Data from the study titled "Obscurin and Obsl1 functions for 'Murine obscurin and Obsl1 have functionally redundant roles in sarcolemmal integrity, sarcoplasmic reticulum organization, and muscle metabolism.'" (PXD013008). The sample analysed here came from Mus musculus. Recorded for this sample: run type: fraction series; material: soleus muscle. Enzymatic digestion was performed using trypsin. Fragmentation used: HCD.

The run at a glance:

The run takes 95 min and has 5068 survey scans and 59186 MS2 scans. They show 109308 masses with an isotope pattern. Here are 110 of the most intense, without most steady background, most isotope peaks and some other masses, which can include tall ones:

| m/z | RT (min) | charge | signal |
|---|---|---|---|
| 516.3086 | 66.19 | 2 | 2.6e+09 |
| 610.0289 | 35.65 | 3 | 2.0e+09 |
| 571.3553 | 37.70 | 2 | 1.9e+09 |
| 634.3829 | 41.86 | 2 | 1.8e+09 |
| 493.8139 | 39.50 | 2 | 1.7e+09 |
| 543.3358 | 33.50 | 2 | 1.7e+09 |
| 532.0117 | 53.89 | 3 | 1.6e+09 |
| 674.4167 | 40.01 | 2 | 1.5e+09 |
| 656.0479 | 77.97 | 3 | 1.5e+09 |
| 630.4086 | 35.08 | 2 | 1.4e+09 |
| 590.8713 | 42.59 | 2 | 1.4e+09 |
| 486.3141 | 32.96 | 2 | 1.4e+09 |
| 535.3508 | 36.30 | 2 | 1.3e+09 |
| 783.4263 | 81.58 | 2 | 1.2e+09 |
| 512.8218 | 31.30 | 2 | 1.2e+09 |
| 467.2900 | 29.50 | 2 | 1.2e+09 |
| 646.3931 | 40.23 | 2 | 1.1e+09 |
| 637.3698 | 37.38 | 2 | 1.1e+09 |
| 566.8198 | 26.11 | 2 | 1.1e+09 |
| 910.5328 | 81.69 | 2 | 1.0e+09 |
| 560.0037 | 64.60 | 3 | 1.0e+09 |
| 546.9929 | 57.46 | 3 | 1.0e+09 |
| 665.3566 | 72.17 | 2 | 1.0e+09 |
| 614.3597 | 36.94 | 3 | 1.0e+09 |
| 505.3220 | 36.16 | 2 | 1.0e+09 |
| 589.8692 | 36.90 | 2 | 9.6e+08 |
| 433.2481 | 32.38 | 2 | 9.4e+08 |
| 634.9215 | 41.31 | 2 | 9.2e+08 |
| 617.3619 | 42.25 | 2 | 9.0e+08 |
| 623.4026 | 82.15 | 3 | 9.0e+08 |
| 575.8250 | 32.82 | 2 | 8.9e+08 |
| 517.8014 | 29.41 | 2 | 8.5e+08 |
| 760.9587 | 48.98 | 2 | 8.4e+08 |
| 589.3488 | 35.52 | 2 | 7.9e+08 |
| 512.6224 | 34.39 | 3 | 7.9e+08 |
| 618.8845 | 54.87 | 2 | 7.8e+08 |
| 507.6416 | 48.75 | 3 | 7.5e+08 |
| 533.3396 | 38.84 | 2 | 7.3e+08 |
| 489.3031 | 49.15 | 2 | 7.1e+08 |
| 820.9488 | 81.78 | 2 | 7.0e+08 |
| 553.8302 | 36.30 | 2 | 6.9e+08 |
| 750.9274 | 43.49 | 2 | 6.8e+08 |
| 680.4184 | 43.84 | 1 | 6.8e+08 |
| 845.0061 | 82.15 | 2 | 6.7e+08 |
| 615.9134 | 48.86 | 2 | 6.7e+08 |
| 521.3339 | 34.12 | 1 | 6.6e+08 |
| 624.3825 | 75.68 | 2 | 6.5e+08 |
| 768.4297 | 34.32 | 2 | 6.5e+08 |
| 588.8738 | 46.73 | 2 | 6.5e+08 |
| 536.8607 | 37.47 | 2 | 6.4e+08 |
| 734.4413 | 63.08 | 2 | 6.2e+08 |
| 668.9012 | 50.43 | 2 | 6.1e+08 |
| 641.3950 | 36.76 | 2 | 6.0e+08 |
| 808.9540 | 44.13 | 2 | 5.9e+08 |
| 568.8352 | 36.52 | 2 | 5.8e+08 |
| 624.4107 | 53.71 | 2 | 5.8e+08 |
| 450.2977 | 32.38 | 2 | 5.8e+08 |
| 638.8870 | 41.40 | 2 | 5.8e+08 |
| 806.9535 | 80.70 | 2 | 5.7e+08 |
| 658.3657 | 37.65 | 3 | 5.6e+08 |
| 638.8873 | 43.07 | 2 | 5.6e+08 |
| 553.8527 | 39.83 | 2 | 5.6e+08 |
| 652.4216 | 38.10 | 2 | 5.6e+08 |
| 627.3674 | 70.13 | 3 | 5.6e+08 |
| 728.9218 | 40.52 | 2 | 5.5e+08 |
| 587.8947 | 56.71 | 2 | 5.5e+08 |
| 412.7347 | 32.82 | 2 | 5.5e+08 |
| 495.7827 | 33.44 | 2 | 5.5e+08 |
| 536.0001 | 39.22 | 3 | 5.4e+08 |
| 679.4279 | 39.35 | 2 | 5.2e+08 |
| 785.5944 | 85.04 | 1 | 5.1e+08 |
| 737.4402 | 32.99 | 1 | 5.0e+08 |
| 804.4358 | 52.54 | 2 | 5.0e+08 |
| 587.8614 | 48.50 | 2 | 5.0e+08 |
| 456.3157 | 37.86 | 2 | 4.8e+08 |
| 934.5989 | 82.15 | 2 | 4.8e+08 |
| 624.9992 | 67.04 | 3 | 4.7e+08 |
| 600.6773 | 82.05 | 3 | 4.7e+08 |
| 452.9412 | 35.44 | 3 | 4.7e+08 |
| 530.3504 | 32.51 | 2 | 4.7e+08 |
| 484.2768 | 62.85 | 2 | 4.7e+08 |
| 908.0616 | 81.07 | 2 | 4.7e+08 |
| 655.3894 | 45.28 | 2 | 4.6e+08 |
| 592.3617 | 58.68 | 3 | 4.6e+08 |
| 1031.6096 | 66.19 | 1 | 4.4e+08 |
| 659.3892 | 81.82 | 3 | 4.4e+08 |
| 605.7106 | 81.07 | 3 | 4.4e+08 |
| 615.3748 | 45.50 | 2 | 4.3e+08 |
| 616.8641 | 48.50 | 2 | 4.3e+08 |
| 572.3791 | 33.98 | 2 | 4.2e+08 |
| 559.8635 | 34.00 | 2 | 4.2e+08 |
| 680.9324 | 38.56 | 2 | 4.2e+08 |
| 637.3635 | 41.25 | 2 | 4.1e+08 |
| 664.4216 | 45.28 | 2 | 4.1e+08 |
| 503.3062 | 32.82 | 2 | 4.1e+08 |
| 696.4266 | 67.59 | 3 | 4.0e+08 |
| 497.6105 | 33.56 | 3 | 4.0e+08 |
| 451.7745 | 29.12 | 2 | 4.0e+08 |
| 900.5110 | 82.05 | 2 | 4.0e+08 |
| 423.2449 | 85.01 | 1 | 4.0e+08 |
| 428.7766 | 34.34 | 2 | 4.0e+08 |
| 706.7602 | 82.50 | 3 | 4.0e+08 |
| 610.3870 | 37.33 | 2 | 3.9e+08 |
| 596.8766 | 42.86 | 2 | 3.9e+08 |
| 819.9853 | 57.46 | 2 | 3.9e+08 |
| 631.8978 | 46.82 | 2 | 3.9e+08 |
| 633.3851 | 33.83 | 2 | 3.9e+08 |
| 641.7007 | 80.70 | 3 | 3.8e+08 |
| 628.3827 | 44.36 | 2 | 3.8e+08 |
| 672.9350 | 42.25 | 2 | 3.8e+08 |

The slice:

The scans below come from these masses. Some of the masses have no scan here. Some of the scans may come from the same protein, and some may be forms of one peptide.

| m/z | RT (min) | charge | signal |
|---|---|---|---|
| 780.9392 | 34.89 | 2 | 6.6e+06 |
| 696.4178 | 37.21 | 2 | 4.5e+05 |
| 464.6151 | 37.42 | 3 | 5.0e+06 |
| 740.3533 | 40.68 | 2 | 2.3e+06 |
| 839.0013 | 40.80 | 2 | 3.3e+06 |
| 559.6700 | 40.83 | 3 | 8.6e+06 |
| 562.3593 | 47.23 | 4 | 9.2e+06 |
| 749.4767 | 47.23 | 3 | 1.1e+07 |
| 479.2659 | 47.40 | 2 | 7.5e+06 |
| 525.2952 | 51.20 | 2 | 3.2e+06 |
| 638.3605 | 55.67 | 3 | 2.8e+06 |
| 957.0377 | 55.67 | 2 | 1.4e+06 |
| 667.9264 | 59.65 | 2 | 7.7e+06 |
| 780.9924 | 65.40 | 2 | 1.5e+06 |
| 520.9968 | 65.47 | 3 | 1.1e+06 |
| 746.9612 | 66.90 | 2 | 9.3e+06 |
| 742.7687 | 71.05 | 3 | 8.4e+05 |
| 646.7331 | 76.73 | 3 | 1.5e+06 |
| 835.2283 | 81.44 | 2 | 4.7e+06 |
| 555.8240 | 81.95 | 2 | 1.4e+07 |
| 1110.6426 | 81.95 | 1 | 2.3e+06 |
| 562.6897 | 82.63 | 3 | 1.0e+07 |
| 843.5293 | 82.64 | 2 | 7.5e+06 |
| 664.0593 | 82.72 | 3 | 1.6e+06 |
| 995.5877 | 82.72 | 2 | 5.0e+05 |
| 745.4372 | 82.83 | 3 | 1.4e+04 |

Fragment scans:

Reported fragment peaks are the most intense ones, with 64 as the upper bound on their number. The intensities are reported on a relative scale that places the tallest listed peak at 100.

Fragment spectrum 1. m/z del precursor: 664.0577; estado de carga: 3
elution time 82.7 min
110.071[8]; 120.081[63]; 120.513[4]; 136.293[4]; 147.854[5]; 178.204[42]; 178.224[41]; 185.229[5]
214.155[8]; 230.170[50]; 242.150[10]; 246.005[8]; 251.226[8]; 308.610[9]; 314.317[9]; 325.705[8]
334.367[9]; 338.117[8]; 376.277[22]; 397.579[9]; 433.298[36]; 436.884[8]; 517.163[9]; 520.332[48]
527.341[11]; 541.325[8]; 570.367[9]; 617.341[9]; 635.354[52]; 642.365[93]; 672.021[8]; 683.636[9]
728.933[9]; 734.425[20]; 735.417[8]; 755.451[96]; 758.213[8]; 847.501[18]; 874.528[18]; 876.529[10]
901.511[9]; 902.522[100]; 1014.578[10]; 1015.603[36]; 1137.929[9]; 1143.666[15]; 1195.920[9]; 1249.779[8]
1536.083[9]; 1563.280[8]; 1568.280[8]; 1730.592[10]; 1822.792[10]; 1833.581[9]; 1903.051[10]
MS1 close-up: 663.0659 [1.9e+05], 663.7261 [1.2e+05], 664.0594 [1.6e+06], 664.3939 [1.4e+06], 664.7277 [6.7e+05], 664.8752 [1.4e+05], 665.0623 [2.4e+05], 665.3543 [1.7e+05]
Matched peaks: 376.277 [y1 +K(tmt)]; 433.298 [y2 +G]; 520.332 [y3 +S]; 635.354 [y4 +D]; 734.425 [y5 +V]; 847.501 [y6 +L]; 527.341 [b3 +(tmt)-PVT]; 642.365 [b4 +D]; 755.451 [b5 +L]; 902.522 [b6 +F]; 1015.603 [b7 +L]; 1143.666 [b8 +Q]; 617.341 [y4-H2O]; 874.528 [a6]; 214.155 [internal-LQ-CO]; 242.150 [internal-LQ]; 120.081 [Imm-F]; 230.170 [intact tag]
Best candidate: (tmt)-PVTDLFLQLVDSGK(tmt)
Reliability: 99%
Could also be: nothing close
Protein: Leucine-rich PPR motif-containing protein, mitochondrial (Lrpprc, Q6PB66)

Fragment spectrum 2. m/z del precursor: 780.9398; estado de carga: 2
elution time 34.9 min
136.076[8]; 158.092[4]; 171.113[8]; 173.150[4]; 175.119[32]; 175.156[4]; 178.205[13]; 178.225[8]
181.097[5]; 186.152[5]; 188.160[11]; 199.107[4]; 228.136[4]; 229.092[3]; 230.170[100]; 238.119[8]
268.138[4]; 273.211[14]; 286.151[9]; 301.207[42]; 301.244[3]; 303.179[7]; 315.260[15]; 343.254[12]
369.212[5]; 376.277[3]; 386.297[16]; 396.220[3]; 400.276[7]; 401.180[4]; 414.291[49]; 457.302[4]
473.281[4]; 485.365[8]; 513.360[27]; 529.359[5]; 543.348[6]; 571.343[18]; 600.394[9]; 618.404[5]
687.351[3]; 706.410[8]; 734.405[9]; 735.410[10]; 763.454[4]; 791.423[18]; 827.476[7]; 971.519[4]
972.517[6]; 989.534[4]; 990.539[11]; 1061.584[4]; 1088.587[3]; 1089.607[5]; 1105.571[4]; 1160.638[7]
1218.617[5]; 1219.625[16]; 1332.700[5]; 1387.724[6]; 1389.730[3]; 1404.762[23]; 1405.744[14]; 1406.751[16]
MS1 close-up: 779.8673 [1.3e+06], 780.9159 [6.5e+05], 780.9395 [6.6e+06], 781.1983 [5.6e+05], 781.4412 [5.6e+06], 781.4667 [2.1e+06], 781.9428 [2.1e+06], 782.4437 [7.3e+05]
Matched peaks: 175.119 [y1 +R]; 303.179 [y2 +Q]; 473.281 [y4 +AV]; 827.476 [y8]; 990.539 [y9 +Y]; 1218.617 [y12 +GGN]; 343.254 [b1 +(tmt)-L]; 400.276 [b2 +G]; 457.302 [b3 +G]; 571.343 [b4 +N]; 734.405 [b5 +Y]; 791.423 [b6 +G]; 989.534 [b8 +PT]; 1088.587 [b9 +V]; 158.092 [y1-NH3]; 286.151 [y2-NH3]; 971.519 [b8-H2O]; 972.517 [b8-NH3]; 315.260 [a1]; 543.348 [a4]; 706.410 [a5]; 229.092 [internal-GGN]; 369.212 [internal-PTVA]; 136.076 [Imm-Y]; 230.170 [intact tag]
Best candidate: (tmt)-LGGNYGPTVAVQR
Reliability: 99%
Could also be: nothing close
Protein: Branched-chain-amino-acid aminotransferase, mitochondrial (Bcat2, O35855)

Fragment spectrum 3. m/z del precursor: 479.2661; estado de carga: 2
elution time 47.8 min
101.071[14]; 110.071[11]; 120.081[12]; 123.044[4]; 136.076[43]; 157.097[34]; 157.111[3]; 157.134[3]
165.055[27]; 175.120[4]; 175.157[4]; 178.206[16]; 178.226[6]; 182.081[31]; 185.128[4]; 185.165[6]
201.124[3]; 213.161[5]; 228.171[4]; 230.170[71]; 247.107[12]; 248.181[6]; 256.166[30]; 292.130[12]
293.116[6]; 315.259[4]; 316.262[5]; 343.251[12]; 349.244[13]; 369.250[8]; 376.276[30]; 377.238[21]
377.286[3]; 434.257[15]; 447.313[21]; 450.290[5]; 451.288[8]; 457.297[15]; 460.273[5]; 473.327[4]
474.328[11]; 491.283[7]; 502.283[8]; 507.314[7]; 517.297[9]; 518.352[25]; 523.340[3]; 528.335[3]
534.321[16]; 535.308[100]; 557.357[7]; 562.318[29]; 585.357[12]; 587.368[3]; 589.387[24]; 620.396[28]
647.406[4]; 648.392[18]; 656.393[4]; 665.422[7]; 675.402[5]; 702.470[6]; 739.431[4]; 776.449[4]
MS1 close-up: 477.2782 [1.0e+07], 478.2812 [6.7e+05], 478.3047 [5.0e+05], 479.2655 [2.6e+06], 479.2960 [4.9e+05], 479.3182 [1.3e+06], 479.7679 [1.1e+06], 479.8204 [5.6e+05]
Matched peaks: no ion series assigned
Best candidate: no peptide assigned

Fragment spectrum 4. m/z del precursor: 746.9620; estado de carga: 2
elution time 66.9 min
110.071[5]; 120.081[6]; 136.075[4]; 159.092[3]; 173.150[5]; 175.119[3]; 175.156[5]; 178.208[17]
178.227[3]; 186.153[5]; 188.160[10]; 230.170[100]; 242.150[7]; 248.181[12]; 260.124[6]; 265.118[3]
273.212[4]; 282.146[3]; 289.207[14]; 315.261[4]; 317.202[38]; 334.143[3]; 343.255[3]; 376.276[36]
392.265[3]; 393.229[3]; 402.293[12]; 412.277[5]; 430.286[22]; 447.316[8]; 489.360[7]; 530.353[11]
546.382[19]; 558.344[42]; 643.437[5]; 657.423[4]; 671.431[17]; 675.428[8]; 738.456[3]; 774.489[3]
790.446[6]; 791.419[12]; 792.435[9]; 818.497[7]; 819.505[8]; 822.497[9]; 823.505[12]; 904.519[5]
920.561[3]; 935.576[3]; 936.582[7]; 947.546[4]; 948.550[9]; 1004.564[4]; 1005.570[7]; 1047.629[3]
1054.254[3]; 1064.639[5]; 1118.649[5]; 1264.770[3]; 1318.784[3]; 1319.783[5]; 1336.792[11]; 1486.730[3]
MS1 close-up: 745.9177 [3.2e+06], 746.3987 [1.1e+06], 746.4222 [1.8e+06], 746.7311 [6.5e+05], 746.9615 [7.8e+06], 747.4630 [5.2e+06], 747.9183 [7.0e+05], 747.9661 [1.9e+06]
Matched peaks: 376.276 [y1 +K(tmt)]; 489.360 [y2 +L]; 546.382 [y3 +G]; 675.428 [y4 +E]; 822.497 [y5 +F]; 935.576 [y6 +L]; 317.202 [b1 +(tmt)-S]; 430.286 [b2 +L]; 558.344 [b3 +Q]; 671.431 [b4 +L]; 818.497 [b5 +F]; 947.546 [b6 +E]; 1004.564 [b7 +G]; 412.277 [b2-H2O]; 289.207 [a1]; 402.293 [a2]; 530.353 [a3]; 643.437 [a4]; 738.456 [precursor-NH3++]; 242.150 [internal-LQ]; 334.143 [internal-FEG]; 120.081 [Imm-F]; 230.170 [intact tag]
Best candidate: (tmt)-SLQLFEGLK(tmt)
Reliability: 99%
Could also be: nothing close
Protein: Branched-chain-amino-acid aminotransferase, mitochondrial (Bcat2, O35855)

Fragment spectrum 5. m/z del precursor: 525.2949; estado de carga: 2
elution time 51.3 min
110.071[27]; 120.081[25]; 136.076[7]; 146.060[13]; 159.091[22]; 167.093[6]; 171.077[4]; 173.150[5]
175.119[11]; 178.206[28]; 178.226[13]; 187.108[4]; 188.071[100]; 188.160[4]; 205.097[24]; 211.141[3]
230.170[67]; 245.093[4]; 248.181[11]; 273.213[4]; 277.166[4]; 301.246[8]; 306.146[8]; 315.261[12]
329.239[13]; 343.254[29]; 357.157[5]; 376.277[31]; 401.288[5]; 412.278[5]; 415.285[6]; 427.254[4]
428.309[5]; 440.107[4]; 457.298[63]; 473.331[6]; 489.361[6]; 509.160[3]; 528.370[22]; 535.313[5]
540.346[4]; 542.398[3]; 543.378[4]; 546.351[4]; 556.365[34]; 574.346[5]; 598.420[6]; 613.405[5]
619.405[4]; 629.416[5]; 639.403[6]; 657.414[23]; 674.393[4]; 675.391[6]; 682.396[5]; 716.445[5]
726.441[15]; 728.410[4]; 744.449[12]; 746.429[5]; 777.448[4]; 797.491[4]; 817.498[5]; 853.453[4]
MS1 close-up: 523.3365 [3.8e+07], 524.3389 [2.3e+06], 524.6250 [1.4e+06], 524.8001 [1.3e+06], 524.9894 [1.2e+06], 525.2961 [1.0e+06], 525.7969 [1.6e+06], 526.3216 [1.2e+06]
Matched peaks: 205.097 [y1 +W]; 306.146 [y2 +T]; 343.254 [b1 +(tmt)-L]; 457.298 [b2 +N]; 556.365 [b3 +V]; 657.414 [b4 +T]; 744.449 [b5 +S]; 639.403 [b4-H2O]; 726.441 [b5-H2O]; 315.261 [a1]; 528.370 [a3]; 629.416 [a4]; 159.091 [Imm-W]; 230.170 [intact tag]
Best candidate: (tmt)-LNVTSTW
Reliability: 99%
Could also be: nothing close
Protein: Propionyl-CoA carboxylase alpha chain, mitochondrial (Pcca, Q91ZA3)

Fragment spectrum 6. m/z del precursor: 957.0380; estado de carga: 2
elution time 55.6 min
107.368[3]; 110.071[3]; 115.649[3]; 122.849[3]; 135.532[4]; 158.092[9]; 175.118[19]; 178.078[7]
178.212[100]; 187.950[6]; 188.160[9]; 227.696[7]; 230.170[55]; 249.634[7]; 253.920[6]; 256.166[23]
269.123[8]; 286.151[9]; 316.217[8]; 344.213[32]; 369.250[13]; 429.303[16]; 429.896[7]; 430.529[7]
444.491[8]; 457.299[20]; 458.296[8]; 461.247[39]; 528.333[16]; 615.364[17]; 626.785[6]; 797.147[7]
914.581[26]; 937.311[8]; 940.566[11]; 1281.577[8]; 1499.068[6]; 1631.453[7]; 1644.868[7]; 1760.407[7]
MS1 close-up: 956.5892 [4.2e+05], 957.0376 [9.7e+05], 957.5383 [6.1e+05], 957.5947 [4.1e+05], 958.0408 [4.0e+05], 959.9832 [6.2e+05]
Matched peaks: 175.118 [y1 +R]; 461.247 [y4 +GTQ]; 344.213 [b1 +(tmt)-N]; 457.299 [b2 +L]; 528.333 [b3 +A]; 615.364 [b4 +S]; 158.092 [y1-NH3]; 286.151 [y2-NH3]; 316.217 [a1]; 429.303 [a2]; 230.170 [intact tag]
Best candidate: (tmt)-NLASPLLSVNVDGTQR
Reliability: 90%
Could also be: nothing close
Protein: Propionyl-CoA carboxylase alpha chain, mitochondrial (Pcca, Q91ZA3)

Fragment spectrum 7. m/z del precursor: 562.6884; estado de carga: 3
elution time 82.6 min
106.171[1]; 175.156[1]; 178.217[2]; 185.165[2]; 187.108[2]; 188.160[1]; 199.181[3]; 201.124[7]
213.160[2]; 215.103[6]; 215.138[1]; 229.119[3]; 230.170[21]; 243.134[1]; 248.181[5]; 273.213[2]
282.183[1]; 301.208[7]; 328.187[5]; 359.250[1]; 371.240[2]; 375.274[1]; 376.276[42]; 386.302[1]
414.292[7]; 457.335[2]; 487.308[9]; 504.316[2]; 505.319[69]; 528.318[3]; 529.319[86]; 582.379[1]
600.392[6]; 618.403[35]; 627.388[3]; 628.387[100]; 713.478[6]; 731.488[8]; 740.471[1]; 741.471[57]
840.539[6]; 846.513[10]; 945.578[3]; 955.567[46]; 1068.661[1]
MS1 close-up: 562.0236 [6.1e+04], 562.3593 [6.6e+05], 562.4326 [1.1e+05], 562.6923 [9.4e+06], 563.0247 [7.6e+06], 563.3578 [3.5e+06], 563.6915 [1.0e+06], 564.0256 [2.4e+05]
Matched peaks: 376.276 [y1 +K(tmt)]; 505.319 [y2 +E]; 618.403 [y3 +L]; 731.488 [y4 +L]; 846.513 [y5 +D]; 945.578 [y6 +V]; 301.208 [b1 +(tmt)-A]; 414.292 [b2 +L]; 529.319 [b3 +D]; 628.387 [b4 +V]; 741.471 [b5 +I]; 840.539 [b6 +V]; 955.567 [b7 +D]; 1068.661 [b8 +L]; 359.250 [y1-NH3]; 487.308 [y2-H2O]; 600.392 [y3-H2O]; 713.478 [y4-H2O]; 273.213 [a1]; 185.165 [internal-VI-CO]; 187.108 [internal-DV-CO]; 201.124 [internal-LD-CO]; 213.160 [internal-VI]; 215.103 [internal-DV]; 215.138 [internal-LE-CO]; 229.119 [internal-LD]; 243.134 [internal-LE]; 328.187 [internal-LDV]; 230.170 [intact tag]
Best candidate: (tmt)-ALDVIVDLLEK(tmt)
Reliability: 99%
Could also be: nothing close
Protein: Secernin-3 (Scrn3, Q3TMH2)

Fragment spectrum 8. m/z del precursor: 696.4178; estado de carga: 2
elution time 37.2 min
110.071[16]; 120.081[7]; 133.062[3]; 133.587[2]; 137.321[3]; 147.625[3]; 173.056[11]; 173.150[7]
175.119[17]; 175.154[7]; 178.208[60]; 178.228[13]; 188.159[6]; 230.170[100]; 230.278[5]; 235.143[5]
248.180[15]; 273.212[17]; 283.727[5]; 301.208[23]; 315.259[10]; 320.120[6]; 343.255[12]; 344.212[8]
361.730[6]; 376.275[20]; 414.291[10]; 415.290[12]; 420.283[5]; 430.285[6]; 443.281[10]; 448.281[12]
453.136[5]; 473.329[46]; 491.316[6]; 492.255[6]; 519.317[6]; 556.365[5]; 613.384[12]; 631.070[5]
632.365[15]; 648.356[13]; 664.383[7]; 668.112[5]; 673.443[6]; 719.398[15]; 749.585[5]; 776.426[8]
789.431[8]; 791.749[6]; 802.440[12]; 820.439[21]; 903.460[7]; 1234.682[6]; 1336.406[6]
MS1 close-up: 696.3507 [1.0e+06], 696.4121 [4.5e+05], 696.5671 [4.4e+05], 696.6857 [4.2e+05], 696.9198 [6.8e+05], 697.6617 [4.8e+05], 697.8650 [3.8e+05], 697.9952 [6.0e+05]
Matched peaks: 376.275 [y1 +K(tmt)]; 473.329 [y2 +P]; 673.443 [y4 +TV]; 301.208 [b1 +(tmt)-A]; 448.281 [b2 +F]; 519.317 [b3 +A]; 648.356 [b4 +E]; 719.398 [b5 +A]; 820.439 [b6 +T]; 802.440 [b6-H2O]; 273.212 [a1]; 420.283 [a2]; 491.316 [a3]; 120.081 [Imm-F]; 230.170 [intact tag]
Best candidate: (tmt)-AFAEATVPK(tmt)
Reliability: 99%
Could also be: nothing close
Protein: Propionyl-CoA carboxylase beta chain, mitochondrial (Pccb, Q99MN9)

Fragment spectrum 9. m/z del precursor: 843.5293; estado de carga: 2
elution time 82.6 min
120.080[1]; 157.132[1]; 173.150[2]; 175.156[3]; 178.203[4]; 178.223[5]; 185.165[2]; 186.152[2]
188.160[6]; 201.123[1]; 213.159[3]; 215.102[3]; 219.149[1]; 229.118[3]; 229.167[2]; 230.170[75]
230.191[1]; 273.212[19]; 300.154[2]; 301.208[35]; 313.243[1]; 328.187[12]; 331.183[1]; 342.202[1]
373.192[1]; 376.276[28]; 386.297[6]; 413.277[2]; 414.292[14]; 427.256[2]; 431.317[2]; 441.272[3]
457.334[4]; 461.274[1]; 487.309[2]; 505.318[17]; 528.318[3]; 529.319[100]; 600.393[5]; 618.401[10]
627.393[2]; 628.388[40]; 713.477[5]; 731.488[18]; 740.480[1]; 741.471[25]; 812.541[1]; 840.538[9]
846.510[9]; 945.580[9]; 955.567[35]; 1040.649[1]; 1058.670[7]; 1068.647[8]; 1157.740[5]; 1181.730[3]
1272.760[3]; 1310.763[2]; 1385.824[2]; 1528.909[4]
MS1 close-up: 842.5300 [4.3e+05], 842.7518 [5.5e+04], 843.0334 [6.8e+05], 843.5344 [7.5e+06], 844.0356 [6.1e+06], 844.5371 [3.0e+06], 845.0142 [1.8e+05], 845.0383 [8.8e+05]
The same neutral mass as scan 7, in a different charge state and at about the same time. Shared peaks include that scan's b7, b8, y1, y2, y3, y4, y5 and y6.
Matched peaks: 376.276 [y1 +K(tmt)]; 505.318 [y2 +E]; 618.401 [y3 +L]; 731.488 [y4 +L]; 846.510 [y5 +D]; 945.580 [y6 +V]; 1058.670 [y7 +I]; 1157.740 [y8 +V]; 1272.760 [y9 +D]; 301.208 [b1 +(tmt)-A]; 414.292 [b2 +L]; 529.319 [b3 +D]; 628.388 [b4 +V]; 741.471 [b5 +I]; 840.538 [b6 +V]; 955.567 [b7 +D]; 1068.647 [b8 +L]; 1181.730 [b9 +L]; 1310.763 [b10 +E]; 487.309 [y2-H2O]; 600.393 [y3-H2O]; 713.477 [y4-H2O]; 1040.649 [y7-H2O]; 273.212 [a1]; 386.297 [a2]; 812.541 [a6]; 185.165 [internal-VI-CO]; 201.123 [internal-LD-CO]; 213.159 [internal-VI]; 215.102 [internal-DV]; 229.118 [internal-LD]; 328.187 [internal-LDV]; 342.202 [internal-DLL]; 427.256 [internal-DVIV]; 441.272 [internal-LDVI]; 230.170 [intact tag]
Best candidate: (tmt)-ALDVIVDLLEK(tmt)
Reliability: 99%
Could also be: nothing close
Protein: Secernin-3 (Scrn3, Q3TMH2)

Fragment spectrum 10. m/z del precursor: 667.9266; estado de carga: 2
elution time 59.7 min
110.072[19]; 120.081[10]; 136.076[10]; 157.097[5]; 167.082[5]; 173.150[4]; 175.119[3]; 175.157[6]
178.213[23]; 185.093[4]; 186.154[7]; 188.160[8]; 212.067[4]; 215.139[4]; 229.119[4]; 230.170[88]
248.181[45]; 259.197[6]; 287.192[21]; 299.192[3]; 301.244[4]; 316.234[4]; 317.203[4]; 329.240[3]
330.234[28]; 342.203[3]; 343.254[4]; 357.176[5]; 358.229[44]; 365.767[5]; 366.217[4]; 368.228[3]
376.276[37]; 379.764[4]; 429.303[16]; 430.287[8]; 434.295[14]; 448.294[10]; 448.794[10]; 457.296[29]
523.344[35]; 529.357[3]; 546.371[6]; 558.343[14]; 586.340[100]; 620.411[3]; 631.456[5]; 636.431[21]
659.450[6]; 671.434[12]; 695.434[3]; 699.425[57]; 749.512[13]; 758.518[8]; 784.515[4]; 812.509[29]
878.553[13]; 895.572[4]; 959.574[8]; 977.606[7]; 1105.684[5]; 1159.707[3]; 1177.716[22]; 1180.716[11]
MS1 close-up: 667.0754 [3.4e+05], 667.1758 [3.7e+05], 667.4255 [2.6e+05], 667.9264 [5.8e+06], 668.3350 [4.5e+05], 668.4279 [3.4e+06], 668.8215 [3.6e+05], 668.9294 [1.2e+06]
Matched peaks: 376.276 [y1 +K(tmt)]; 523.344 [y2 +F]; 636.431 [y3 +I]; 749.512 [y4 +I]; 878.553 [y5 +E]; 287.192 [b1 +(tmt)-G]; 358.229 [b2 +A]; 457.296 [b3 +V]; 586.340 [b4 +E]; 699.425 [b5 +I]; 812.509 [b6 +I]; 959.574 [b7 +F]; 259.197 [a1]; 330.234 [a2]; 429.303 [a3]; 558.343 [a4]; 784.515 [a6]; 229.119 [internal-VE]; 342.203 [internal-VEI]; 120.081 [Imm-F]; 230.170 [intact tag]
Best candidate: (tmt)-GAVEIIFK(tmt)
Reliability: 99%
Could also be: nothing close
Protein: Propionyl-CoA carboxylase beta chain, mitochondrial (Pccb, Q99MN9)

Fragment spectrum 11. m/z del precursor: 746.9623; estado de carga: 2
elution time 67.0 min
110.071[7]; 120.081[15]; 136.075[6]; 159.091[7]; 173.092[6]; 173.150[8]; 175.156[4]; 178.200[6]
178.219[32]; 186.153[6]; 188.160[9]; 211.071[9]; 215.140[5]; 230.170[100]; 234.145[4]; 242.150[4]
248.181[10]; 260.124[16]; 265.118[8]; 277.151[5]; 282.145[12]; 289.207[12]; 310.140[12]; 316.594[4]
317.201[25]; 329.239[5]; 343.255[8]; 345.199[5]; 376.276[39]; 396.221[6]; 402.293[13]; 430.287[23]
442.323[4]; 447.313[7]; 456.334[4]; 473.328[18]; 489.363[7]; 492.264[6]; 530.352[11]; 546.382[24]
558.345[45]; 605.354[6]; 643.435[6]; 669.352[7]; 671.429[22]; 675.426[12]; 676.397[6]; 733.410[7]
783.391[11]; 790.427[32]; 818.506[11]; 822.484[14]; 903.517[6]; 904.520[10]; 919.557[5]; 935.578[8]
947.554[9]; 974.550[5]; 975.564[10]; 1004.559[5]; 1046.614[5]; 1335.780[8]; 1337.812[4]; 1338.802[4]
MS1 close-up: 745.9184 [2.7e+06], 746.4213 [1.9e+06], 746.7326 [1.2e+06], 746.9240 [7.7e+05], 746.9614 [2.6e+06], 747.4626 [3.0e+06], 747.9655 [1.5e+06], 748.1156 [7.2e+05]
The same precursor as scan 4 and at about the same time. Shared peaks include scan 4's b4, b5, b7, y1, y2, y3, y4 and y6.
Matched peaks: 376.276 [y1 +K(tmt)]; 489.363 [y2 +L]; 546.382 [y3 +G]; 675.426 [y4 +E]; 935.578 [y6 +LF]; 317.201 [b1 +(tmt)-S]; 430.287 [b2 +L]; 558.345 [b3 +Q]; 671.429 [b4 +L]; 818.506 [b5 +F]; 1004.559 [b7 +EG]; 1046.614 [y7-NH3]; 289.207 [a1]; 402.293 [a2]; 530.352 [a3]; 643.435 [a4]; 120.081 [Imm-F]; 230.170 [intact tag]
Best candidate: (tmt)-SLQLFEGLK(tmt)
Reliability: 99%
Could also be: nothing close
Protein: Branched-chain-amino-acid aminotransferase, mitochondrial (Bcat2, O35855)

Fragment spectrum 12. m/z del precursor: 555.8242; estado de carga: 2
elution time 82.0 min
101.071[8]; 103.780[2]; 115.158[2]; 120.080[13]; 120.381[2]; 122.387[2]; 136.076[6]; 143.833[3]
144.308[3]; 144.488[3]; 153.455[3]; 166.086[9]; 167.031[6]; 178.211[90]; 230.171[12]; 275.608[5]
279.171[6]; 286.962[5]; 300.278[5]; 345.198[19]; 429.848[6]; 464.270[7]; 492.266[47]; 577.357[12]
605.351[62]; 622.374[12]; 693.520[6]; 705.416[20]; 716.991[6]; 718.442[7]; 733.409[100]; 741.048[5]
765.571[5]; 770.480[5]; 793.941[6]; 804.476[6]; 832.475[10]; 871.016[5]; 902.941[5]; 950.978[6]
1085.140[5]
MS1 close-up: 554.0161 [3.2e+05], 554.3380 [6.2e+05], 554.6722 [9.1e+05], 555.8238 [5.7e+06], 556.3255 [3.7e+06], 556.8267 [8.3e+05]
Matched peaks: 166.086 [y1 +F]; 279.171 [y2 +I]; 345.198 [b1 +(tmt)-D]; 492.266 [b2 +F]; 605.351 [b3 +L]; 733.409 [b4 +Q]; 832.475 [b5 +V]; 464.270 [a2]; 577.357 [a3]; 705.416 [a4]; 101.071 [Imm-Q]; 120.080 [Imm-F]; 230.171 [intact tag]
Best candidate: (tmt)-DFLQVIF
Reliability: 98%
Could also be: nothing close
Protein: Leucine-rich PPR motif-containing protein, mitochondrial (Lrpprc, Q6PB66)

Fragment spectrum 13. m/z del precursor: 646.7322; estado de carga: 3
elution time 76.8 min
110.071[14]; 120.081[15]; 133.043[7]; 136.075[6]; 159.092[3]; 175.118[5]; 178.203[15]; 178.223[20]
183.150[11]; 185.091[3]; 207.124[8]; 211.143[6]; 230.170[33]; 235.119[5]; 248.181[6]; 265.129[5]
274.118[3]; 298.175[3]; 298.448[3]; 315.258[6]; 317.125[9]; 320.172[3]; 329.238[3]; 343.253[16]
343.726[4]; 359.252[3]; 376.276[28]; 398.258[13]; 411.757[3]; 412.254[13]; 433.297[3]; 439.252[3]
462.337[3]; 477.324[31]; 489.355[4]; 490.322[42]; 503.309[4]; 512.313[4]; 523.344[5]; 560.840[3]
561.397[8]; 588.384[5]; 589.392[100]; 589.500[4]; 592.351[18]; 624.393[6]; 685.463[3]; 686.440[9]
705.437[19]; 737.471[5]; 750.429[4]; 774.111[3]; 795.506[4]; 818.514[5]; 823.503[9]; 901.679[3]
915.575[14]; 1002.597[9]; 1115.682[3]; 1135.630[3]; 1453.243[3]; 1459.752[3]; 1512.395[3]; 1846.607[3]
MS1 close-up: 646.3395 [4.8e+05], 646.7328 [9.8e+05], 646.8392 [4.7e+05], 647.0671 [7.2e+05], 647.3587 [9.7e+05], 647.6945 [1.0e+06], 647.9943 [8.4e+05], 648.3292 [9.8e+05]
Matched peaks: 376.276 [y1 +K(tmt)]; 477.324 [y2 +T]; 592.351 [y3 +D]; 705.437 [y4 +L]; 818.514 [y5 +L]; 915.575 [y6 +P]; 1002.597 [y7 +S]; 1115.682 [y8 +I]; 343.253 [b1 +(tmt)-I]; 490.322 [b2 +F]; 589.392 [b3 +V]; 686.440 [b4 +P]; 823.503 [b5 +H]; 412.254 [b5++]; 512.313 [b7++ +IS]; 560.840 [b8++ +P]; 359.252 [y1-NH3]; 503.309 [b7-H2O++]; 315.258 [a1]; 561.397 [a3]; 795.506 [a5]; 183.150 [internal-PL-CO]; 185.091 [internal-SP]; 207.124 [internal-PH-CO]; 211.143 [internal-PL]; 235.119 [internal-PH]; 298.175 [internal-ISP]; 439.252 [internal-PLLD]; 110.071 [Imm-H]; 120.081 [Imm-F]; 230.170 [intact tag]
Best candidate: (tmt)-IFVPHISPLLDTK(tmt)
Reliability: 99%
Could also be: nothing close
Protein: Secernin-3 (Scrn3, Q3TMH2)

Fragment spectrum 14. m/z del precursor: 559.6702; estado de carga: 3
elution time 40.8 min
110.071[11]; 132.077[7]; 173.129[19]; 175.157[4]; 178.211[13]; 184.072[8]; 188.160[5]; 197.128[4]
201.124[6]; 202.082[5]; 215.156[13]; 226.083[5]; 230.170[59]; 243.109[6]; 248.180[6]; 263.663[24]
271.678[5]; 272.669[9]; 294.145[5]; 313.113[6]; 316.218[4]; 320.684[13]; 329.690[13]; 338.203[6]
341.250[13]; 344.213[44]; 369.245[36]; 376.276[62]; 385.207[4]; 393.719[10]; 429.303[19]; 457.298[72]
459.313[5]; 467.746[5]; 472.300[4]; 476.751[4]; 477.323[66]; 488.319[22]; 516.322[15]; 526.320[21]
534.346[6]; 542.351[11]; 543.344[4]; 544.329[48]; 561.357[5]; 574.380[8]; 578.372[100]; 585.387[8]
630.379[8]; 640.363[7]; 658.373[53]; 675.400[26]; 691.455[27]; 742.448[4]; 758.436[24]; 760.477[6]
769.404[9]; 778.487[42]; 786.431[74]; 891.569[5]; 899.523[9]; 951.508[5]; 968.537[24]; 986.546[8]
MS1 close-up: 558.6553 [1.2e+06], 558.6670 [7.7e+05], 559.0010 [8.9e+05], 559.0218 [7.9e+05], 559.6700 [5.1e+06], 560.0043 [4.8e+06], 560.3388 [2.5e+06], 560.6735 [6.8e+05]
Matched peaks: 376.276 [y1 +K(tmt)]; 477.323 [y2 +T]; 578.372 [y3 +T]; 691.455 [y4 +I]; 778.487 [y5 +S]; 891.569 [y6 +L]; 344.213 [b1 +(tmt)-N]; 457.298 [b2 +I]; 544.329 [b3 +S]; 658.373 [b4 +N]; 786.431 [b5 +Q]; 899.523 [b6 +L]; 986.546 [b7 +S]; 459.313 [y2-H2O]; 760.477 [y5-H2O]; 526.320 [b3-H2O]; 640.363 [b4-H2O]; 769.404 [b5-NH3]; 968.537 [b7-H2O]; 316.218 [a1]; 429.303 [a2]; 630.379 [a4]; 758.436 [a5]; 173.129 [internal-IS-CO]; 184.072 [internal-SN-H2O]; 201.124 [internal-IS]; 202.082 [internal-SN]; 243.109 [internal-NQ]; 230.170 [intact tag]
Best candidate: (tmt)-NISNQLSITTK(tmt)
Reliability: 99%
Could also be: nothing close
Protein: Secernin-3 (Scrn3, Q3TMH2)

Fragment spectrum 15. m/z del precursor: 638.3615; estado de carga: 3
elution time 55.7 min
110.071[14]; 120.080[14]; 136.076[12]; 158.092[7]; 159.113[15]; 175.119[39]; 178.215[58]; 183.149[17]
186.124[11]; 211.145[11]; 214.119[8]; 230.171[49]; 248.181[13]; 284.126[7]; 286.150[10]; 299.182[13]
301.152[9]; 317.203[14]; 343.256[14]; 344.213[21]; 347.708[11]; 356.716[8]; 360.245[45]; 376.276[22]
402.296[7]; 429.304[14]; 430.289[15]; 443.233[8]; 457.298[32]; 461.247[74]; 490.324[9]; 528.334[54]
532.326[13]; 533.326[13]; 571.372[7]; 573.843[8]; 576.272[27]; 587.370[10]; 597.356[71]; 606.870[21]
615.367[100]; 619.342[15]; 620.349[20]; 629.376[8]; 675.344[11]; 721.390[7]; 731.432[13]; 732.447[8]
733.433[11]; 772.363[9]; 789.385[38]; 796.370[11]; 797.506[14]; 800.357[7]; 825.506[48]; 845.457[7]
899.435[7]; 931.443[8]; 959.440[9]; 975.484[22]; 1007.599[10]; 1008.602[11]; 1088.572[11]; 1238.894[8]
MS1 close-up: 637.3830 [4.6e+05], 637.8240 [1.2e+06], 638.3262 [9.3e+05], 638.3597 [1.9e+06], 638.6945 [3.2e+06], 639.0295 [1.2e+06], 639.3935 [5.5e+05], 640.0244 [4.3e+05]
Same neutral mass as scan 6, at another charge and at about the same time. Recurring here: that scan's b1, b2, b3, b4, y1 and y4.
Matched peaks: 175.119 [y1 +R]; 461.247 [y4 +GTQ]; 576.272 [y5 +D]; 675.344 [y6 +V]; 789.385 [y7 +N]; 975.484 [y9 +SV]; 1088.572 [y10 +L]; 344.213 [b1 +(tmt)-N]; 457.298 [b2 +L]; 528.334 [b3 +A]; 615.367 [b4 +S]; 825.506 [b6 +PL]; 158.092 [y1-NH3]; 286.150 [y2-NH3]; 443.233 [y4-H2O]; 772.363 [y7-NH3]; 597.356 [b4-H2O]; 1008.602 [b8-NH3]; 429.304 [a2]; 587.370 [a4]; 797.506 [a6]; 183.149 [internal-PL-CO]; 186.124 [internal-VN-CO]; 211.145 [internal-PL]; 214.119 [internal-VN]; 301.152 [internal-SVN]; 230.171 [intact tag]
Best candidate: (tmt)-NLASPLLSVNVDGTQR
Reliability: 99%
Could also be: nothing close
Protein: Propionyl-CoA carboxylase alpha chain, mitochondrial (Pcca, Q91ZA3)

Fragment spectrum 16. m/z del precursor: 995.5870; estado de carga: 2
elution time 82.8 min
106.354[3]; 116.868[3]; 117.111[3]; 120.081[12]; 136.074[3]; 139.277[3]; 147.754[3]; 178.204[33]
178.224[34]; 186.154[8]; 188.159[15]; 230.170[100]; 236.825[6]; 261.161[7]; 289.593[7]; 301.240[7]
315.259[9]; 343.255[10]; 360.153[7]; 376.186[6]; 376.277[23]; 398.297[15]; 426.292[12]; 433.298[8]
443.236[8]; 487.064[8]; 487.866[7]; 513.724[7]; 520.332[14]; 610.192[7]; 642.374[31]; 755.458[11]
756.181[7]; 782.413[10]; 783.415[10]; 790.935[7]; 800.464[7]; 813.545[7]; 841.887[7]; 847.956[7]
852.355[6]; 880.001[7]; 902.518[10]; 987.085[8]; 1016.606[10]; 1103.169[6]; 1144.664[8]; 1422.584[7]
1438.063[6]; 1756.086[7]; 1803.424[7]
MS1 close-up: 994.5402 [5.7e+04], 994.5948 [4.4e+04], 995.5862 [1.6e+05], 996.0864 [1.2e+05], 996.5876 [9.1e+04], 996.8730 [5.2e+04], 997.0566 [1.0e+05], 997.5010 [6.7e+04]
The same neutral mass as scan 1, at another charge and at about the same time. The peaks in common include that scan's b4, b5, b6, y1, y2 and y3.
Matched peaks: 376.277 [y1 +K(tmt)]; 433.298 [y2 +G]; 520.332 [y3 +S]; 426.292 [b2 +(tmt)-PV]; 642.374 [b4 +TD]; 755.458 [b5 +L]; 902.518 [b6 +F]; 398.297 [a2]; 987.085 [precursor-NH3++]; 376.186 [internal-DLF]; 120.081 [Imm-F]; 230.170 [intact tag]
Best candidate: (tmt)-PVTDLFLQLVDSGK(tmt)
Reliability: 99%
Could also be: nothing close
Protein: Leucine-rich PPR motif-containing protein, mitochondrial (Lrpprc, Q6PB66)

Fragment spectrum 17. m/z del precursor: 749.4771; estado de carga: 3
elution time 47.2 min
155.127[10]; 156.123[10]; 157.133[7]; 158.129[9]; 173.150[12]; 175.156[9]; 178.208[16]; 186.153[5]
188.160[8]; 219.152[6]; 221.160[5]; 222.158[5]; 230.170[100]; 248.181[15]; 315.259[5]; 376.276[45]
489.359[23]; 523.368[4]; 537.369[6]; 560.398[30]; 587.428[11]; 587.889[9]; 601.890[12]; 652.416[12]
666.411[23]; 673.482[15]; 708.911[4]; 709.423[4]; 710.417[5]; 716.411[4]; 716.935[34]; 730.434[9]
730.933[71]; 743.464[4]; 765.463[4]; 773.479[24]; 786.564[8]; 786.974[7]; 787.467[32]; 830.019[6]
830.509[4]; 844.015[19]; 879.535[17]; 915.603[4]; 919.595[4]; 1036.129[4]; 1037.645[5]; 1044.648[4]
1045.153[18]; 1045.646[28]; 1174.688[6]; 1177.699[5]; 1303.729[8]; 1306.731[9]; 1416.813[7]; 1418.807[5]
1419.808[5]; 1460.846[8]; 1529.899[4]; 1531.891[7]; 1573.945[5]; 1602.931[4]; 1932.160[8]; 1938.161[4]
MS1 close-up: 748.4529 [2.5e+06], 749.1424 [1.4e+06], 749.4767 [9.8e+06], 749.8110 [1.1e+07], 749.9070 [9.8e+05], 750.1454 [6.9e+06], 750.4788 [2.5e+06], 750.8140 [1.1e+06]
Matched peaks: 376.276 [y1 +K(tmt)]; 489.359 [y2 +L]; 560.398 [y3 +A]; 673.482 [y4 +I]; 786.564 [y5 +L]; 915.603 [y6 +E]; 1044.648 [y7 +E]; 587.428 [b1 +(tmt)-K(tmt)]; 537.369 [b3++ +K(tmt)E]; 601.890 [b4++ +E]; 666.411 [b5++ +E]; 1460.846 [b6 +E]; 730.933 [b6++]; 1573.945 [b7 +L]; 787.467 [b7++]; 844.015 [b8++ +I]; 879.535 [b9++ +A]; 230.170 [intact tag]
Best candidate: (tmt)-K(tmt)K(tmt)EEEELIALK(tmt)
Reliability: 99%
Could also be: nothing close
Protein: Troponin T, fast skeletal muscle (Tnnt3, Q9QZ47) (or a close relative)

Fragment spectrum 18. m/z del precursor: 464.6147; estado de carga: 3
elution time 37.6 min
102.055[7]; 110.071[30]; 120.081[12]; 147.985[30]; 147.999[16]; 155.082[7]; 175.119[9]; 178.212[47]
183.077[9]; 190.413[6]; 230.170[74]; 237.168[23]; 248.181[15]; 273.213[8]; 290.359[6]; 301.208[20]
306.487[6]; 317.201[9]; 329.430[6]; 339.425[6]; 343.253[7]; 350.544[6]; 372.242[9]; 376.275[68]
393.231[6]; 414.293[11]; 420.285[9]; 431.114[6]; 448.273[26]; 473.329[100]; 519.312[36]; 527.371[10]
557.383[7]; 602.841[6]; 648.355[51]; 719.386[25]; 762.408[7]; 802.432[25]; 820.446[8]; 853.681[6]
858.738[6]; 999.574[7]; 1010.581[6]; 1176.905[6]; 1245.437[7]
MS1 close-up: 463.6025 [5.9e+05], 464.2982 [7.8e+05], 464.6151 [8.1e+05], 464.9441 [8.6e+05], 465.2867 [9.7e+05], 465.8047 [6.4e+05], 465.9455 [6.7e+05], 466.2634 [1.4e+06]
The same neutral mass as scan 8, in a different charge state and at about the same time. Shared peaks include that scan's b1, b2, b3, b4, b5, b6, y1 and y2.
Matched peaks: 376.275 [y1 +K(tmt)]; 473.329 [y2 +P]; 237.168 [y2++]; 301.208 [b1 +(tmt)-A]; 448.273 [b2 +F]; 519.312 [b3 +A]; 648.355 [b4 +E]; 719.386 [b5 +A]; 820.446 [b6 +T]; 802.432 [b6-H2O]; 273.213 [a1]; 420.285 [a2]; 102.055 [Imm-E]; 120.081 [Imm-F]; 230.170 [intact tag]
Best candidate: (tmt)-AFAEATVPK(tmt)
Reliability: 99%
Could also be: nothing close
Protein: Propionyl-CoA carboxylase beta chain, mitochondrial (Pccb, Q99MN9)

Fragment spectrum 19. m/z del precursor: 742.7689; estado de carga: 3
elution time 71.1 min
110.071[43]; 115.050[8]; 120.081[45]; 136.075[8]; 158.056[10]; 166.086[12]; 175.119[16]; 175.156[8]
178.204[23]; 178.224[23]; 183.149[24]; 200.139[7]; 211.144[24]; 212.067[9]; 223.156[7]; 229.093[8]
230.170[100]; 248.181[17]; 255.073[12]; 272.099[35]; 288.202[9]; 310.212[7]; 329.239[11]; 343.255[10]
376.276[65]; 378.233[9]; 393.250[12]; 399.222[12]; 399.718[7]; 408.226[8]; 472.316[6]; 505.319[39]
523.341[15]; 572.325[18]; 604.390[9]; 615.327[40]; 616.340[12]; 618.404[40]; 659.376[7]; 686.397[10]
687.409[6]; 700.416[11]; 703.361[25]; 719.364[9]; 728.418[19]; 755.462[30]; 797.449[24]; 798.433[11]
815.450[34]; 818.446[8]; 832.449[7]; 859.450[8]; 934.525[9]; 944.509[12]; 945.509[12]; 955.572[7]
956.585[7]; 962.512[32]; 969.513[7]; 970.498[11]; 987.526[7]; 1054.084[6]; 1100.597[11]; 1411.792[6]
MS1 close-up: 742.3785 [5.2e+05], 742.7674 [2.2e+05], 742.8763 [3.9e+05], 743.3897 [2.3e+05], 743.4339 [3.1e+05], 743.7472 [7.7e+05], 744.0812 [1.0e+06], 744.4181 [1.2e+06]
Matched peaks: 376.276 [y1 +K(tmt)]; 505.319 [y2 +E]; 618.404 [y3 +L]; 755.462 [y4 +H]; 378.233 [y4++]; 955.572 [y6 +TV]; 615.327 [b4]; 728.418 [b5 +I]; 815.450 [b6 +S]; 962.512 [b7 +F]; 797.449 [b6-H2O]; 798.433 [b6-NH3]; 944.509 [b7-H2O]; 700.416 [a5]; 934.525 [a7]; 183.149 [internal-PL-CO]; 211.144 [internal-PL]; 310.212 [internal-PLV]; 110.071 [Imm-H]; 120.081 [Imm-F]; 230.170 [intact tag]; 945.509 [b7-H2O isotope]
Best candidate: (tmt)-PSSNISFPLVTVHLEK(tmt)
Reliability: 99%
Could also be: nothing close
Protein: Leucine-rich PPR motif-containing protein, mitochondrial (Lrpprc, Q6PB66)

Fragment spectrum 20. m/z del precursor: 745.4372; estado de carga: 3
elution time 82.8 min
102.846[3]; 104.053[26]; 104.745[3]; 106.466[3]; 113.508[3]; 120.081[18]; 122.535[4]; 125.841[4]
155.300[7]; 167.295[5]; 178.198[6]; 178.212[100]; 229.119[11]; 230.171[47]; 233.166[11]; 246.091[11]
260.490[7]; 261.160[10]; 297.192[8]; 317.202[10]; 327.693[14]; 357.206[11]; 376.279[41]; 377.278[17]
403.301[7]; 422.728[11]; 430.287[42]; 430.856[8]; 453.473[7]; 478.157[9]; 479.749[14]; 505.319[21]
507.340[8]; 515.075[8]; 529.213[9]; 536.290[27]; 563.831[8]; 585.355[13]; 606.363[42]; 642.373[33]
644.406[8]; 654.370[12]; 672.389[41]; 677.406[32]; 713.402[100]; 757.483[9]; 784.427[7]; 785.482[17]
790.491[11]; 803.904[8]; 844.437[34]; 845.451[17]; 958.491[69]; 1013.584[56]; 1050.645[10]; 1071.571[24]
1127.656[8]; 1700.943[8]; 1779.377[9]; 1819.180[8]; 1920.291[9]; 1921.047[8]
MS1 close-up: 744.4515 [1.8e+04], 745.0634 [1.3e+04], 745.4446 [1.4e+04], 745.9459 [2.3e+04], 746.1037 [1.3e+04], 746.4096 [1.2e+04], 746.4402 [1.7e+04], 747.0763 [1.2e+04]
Matched peaks: 376.279 [y1 +K(tmt)]; 505.319 [y2 +E]; 606.363 [y3 +T]; 677.406 [y4 +A]; 790.491 [y5 +L]; 1050.645 [y7 +LF]; 317.202 [b1 +(tmt)-S]; 430.287 [b2 +I]; 642.373 [b4 +PD]; 713.402 [b5 +A]; 844.437 [b6 +M]; 958.491 [b7 +N]; 1071.571 [b8 +L]; 233.166 [internal-LF-CO]; 246.091 [internal-MN]; 261.160 [internal-LF]; 104.053 [Imm-M]; 120.081 [Imm-F]; 230.171 [intact tag]
Best candidate: (tmt)-SIPDAMNLILFLATEK(tmt)
Reliability: 99%
Could also be: nothing close
Protein: Leucine-rich PPR motif-containing protein, mitochondrial (Lrpprc, Q6PB66)

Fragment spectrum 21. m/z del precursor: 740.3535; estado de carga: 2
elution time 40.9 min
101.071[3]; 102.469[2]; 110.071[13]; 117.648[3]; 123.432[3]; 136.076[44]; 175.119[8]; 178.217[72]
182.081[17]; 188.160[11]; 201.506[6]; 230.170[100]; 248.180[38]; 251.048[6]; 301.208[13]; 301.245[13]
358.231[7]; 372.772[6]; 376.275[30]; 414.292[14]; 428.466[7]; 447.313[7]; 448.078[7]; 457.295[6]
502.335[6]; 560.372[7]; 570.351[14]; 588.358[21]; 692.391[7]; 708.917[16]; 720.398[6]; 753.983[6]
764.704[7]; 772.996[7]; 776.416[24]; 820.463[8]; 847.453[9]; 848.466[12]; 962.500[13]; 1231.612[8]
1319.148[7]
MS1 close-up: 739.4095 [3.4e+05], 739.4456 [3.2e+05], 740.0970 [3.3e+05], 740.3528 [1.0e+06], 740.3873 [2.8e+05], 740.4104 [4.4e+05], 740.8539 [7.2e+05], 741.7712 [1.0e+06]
Matched peaks: 182.081 [y1 +Y]; 301.208 [b1 +(tmt)-A]; 414.292 [b2 +L]; 588.358 [b4 +SS]; 776.416 [b6 +MG]; 847.453 [b7 +A]; 570.351 [b4-H2O]; 136.076 [Imm-Y]; 230.170 [intact tag]
Best candidate: (tmt)-ALSSMGANYSSY
Reliability: 99%
Could also be: nothing close
Protein: Troponin T, fast skeletal muscle (Tnnt3, Q9QZ47)

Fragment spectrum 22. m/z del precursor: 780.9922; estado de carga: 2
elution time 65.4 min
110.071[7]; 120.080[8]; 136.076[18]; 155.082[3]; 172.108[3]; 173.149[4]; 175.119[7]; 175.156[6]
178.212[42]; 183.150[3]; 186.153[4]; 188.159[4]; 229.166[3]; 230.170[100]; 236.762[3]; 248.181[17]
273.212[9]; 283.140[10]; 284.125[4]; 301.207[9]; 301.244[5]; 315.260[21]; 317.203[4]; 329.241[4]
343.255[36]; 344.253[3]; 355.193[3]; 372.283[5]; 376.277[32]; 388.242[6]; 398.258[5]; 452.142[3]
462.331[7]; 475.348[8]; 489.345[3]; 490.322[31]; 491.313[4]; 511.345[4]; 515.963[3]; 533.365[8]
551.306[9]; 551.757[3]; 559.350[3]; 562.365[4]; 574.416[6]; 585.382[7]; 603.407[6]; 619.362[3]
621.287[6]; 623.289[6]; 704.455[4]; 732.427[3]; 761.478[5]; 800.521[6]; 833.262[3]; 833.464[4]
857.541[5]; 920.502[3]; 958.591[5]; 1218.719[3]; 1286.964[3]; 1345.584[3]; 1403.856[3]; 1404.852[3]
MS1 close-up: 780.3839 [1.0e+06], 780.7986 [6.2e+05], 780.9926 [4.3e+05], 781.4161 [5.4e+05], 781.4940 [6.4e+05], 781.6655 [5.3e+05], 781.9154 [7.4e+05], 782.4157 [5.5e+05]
Matched peaks: 376.277 [y1 +K(tmt)]; 475.348 [y2 +V]; 574.416 [y3 +V]; 800.521 [y5 +PE]; 857.541 [y6 +G]; 958.591 [y7 +T]; 1218.719 [y9 +FI]; 343.255 [b1 +(tmt)-L]; 490.322 [b2 +F]; 603.407 [b3 +I]; 704.455 [b4 +T]; 761.478 [b5 +G]; 315.260 [a1]; 462.331 [a2]; 284.125 [internal-GPE]; 120.080 [Imm-F]; 230.170 [intact tag]
Best candidate: (tmt)-LFITGPEVVK(tmt)
Reliability: 99%
Could also be: nothing close
Protein: Propionyl-CoA carboxylase beta chain, mitochondrial (Pccb, Q99MN9)

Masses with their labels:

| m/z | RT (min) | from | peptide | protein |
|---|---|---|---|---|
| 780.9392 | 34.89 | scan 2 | (tmt)-LGGNYGPTVAVQR | Bcat2 |
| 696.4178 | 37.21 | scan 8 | (tmt)-AFAEATVPK(tmt) | Pccb |
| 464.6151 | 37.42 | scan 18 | (tmt)-AFAEATVPK(tmt) | Pccb |
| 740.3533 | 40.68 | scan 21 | (tmt)-ALSSMGANYSSY | Tnnt3 |
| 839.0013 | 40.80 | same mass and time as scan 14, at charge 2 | (tmt)-NISNQLSITTK(tmt) | Scrn3 |
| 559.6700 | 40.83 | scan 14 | (tmt)-NISNQLSITTK(tmt) | Scrn3 |
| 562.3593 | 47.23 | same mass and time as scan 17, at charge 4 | (tmt)-K(tmt)K(tmt)EEEELIALK(tmt) | Tnnt3 (or a close relative) |
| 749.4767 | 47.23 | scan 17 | (tmt)-K(tmt)K(tmt)EEEELIALK(tmt) | Tnnt3 (or a close relative) |
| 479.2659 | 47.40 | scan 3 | unlabelled | - |
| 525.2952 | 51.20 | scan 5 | (tmt)-LNVTSTW | Pcca |
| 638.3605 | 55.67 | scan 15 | (tmt)-NLASPLLSVNVDGTQR | Pcca |
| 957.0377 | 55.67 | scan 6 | (tmt)-NLASPLLSVNVDGTQR | Pcca |
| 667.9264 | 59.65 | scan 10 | (tmt)-GAVEIIFK(tmt) | Pccb |
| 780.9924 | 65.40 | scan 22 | (tmt)-LFITGPEVVK(tmt) | Pccb |
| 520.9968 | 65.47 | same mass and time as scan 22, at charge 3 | (tmt)-LFITGPEVVK(tmt) | Pccb |
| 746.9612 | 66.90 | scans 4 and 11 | (tmt)-SLQLFEGLK(tmt) | Bcat2 |
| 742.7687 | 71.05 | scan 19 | (tmt)-PSSNISFPLVTVHLEK(tmt) | Lrpprc |
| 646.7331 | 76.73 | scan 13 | (tmt)-IFVPHISPLLDTK(tmt) | Scrn3 |
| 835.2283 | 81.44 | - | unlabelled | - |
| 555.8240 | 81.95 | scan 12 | (tmt)-DFLQVIF | Lrpprc |
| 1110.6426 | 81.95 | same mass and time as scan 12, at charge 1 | (tmt)-DFLQVIF | Lrpprc |
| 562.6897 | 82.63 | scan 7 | (tmt)-ALDVIVDLLEK(tmt) | Scrn3 |
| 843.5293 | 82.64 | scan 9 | (tmt)-ALDVIVDLLEK(tmt) | Scrn3 |
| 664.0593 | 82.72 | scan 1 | (tmt)-PVTDLFLQLVDSGK(tmt) | Lrpprc |
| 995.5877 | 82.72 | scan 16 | (tmt)-PVTDLFLQLVDSGK(tmt) | Lrpprc |
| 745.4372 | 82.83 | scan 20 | (tmt)-SIPDAMNLILFLATEK(tmt) | Lrpprc |

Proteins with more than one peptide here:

- Scans 1, 12, 16, 19 and 20: 4 peptides of Leucine-rich PPR motif-containing protein, mitochondrial (Lrpprc, Q6PB66). These scans cover residues 303-309, 333-348, 819-834 and 1251-1264 of its 1392 residues.
- Scans 2, 4 and 11: 2 peptides of Branched-chain-amino-acid aminotransferase, mitochondrial (Bcat2, O35855). These scans cover residues 99-107 and 231-243 of its 393 residues.
- Scans 5, 6 and 15: 2 peptides of Propionyl-CoA carboxylase alpha chain, mitochondrial (Pcca, Q91ZA3). These scans cover residues 586-608 of its 724 residues.
- Scans 7, 9, 13 and 14: 3 peptides of Secernin-3 (Scrn3, Q3TMH2). These scans cover residues 126-136, 183-193 and 311-323 of its 418 residues.
- Scans 8, 10, 18 and 22: 3 peptides of Propionyl-CoA carboxylase beta chain, mitochondrial (Pccb, Q99MN9). These scans cover residues 225-234, 420-428 and 469-476 of its 541 residues.
- Scans 17 and 21: 2 peptides of Troponin T, fast skeletal muscle (Tnnt3, Q9QZ47). These scans cover residues 97-107 and 160-171 of its 272 residues. 1 of the peptides could also come from a close relative.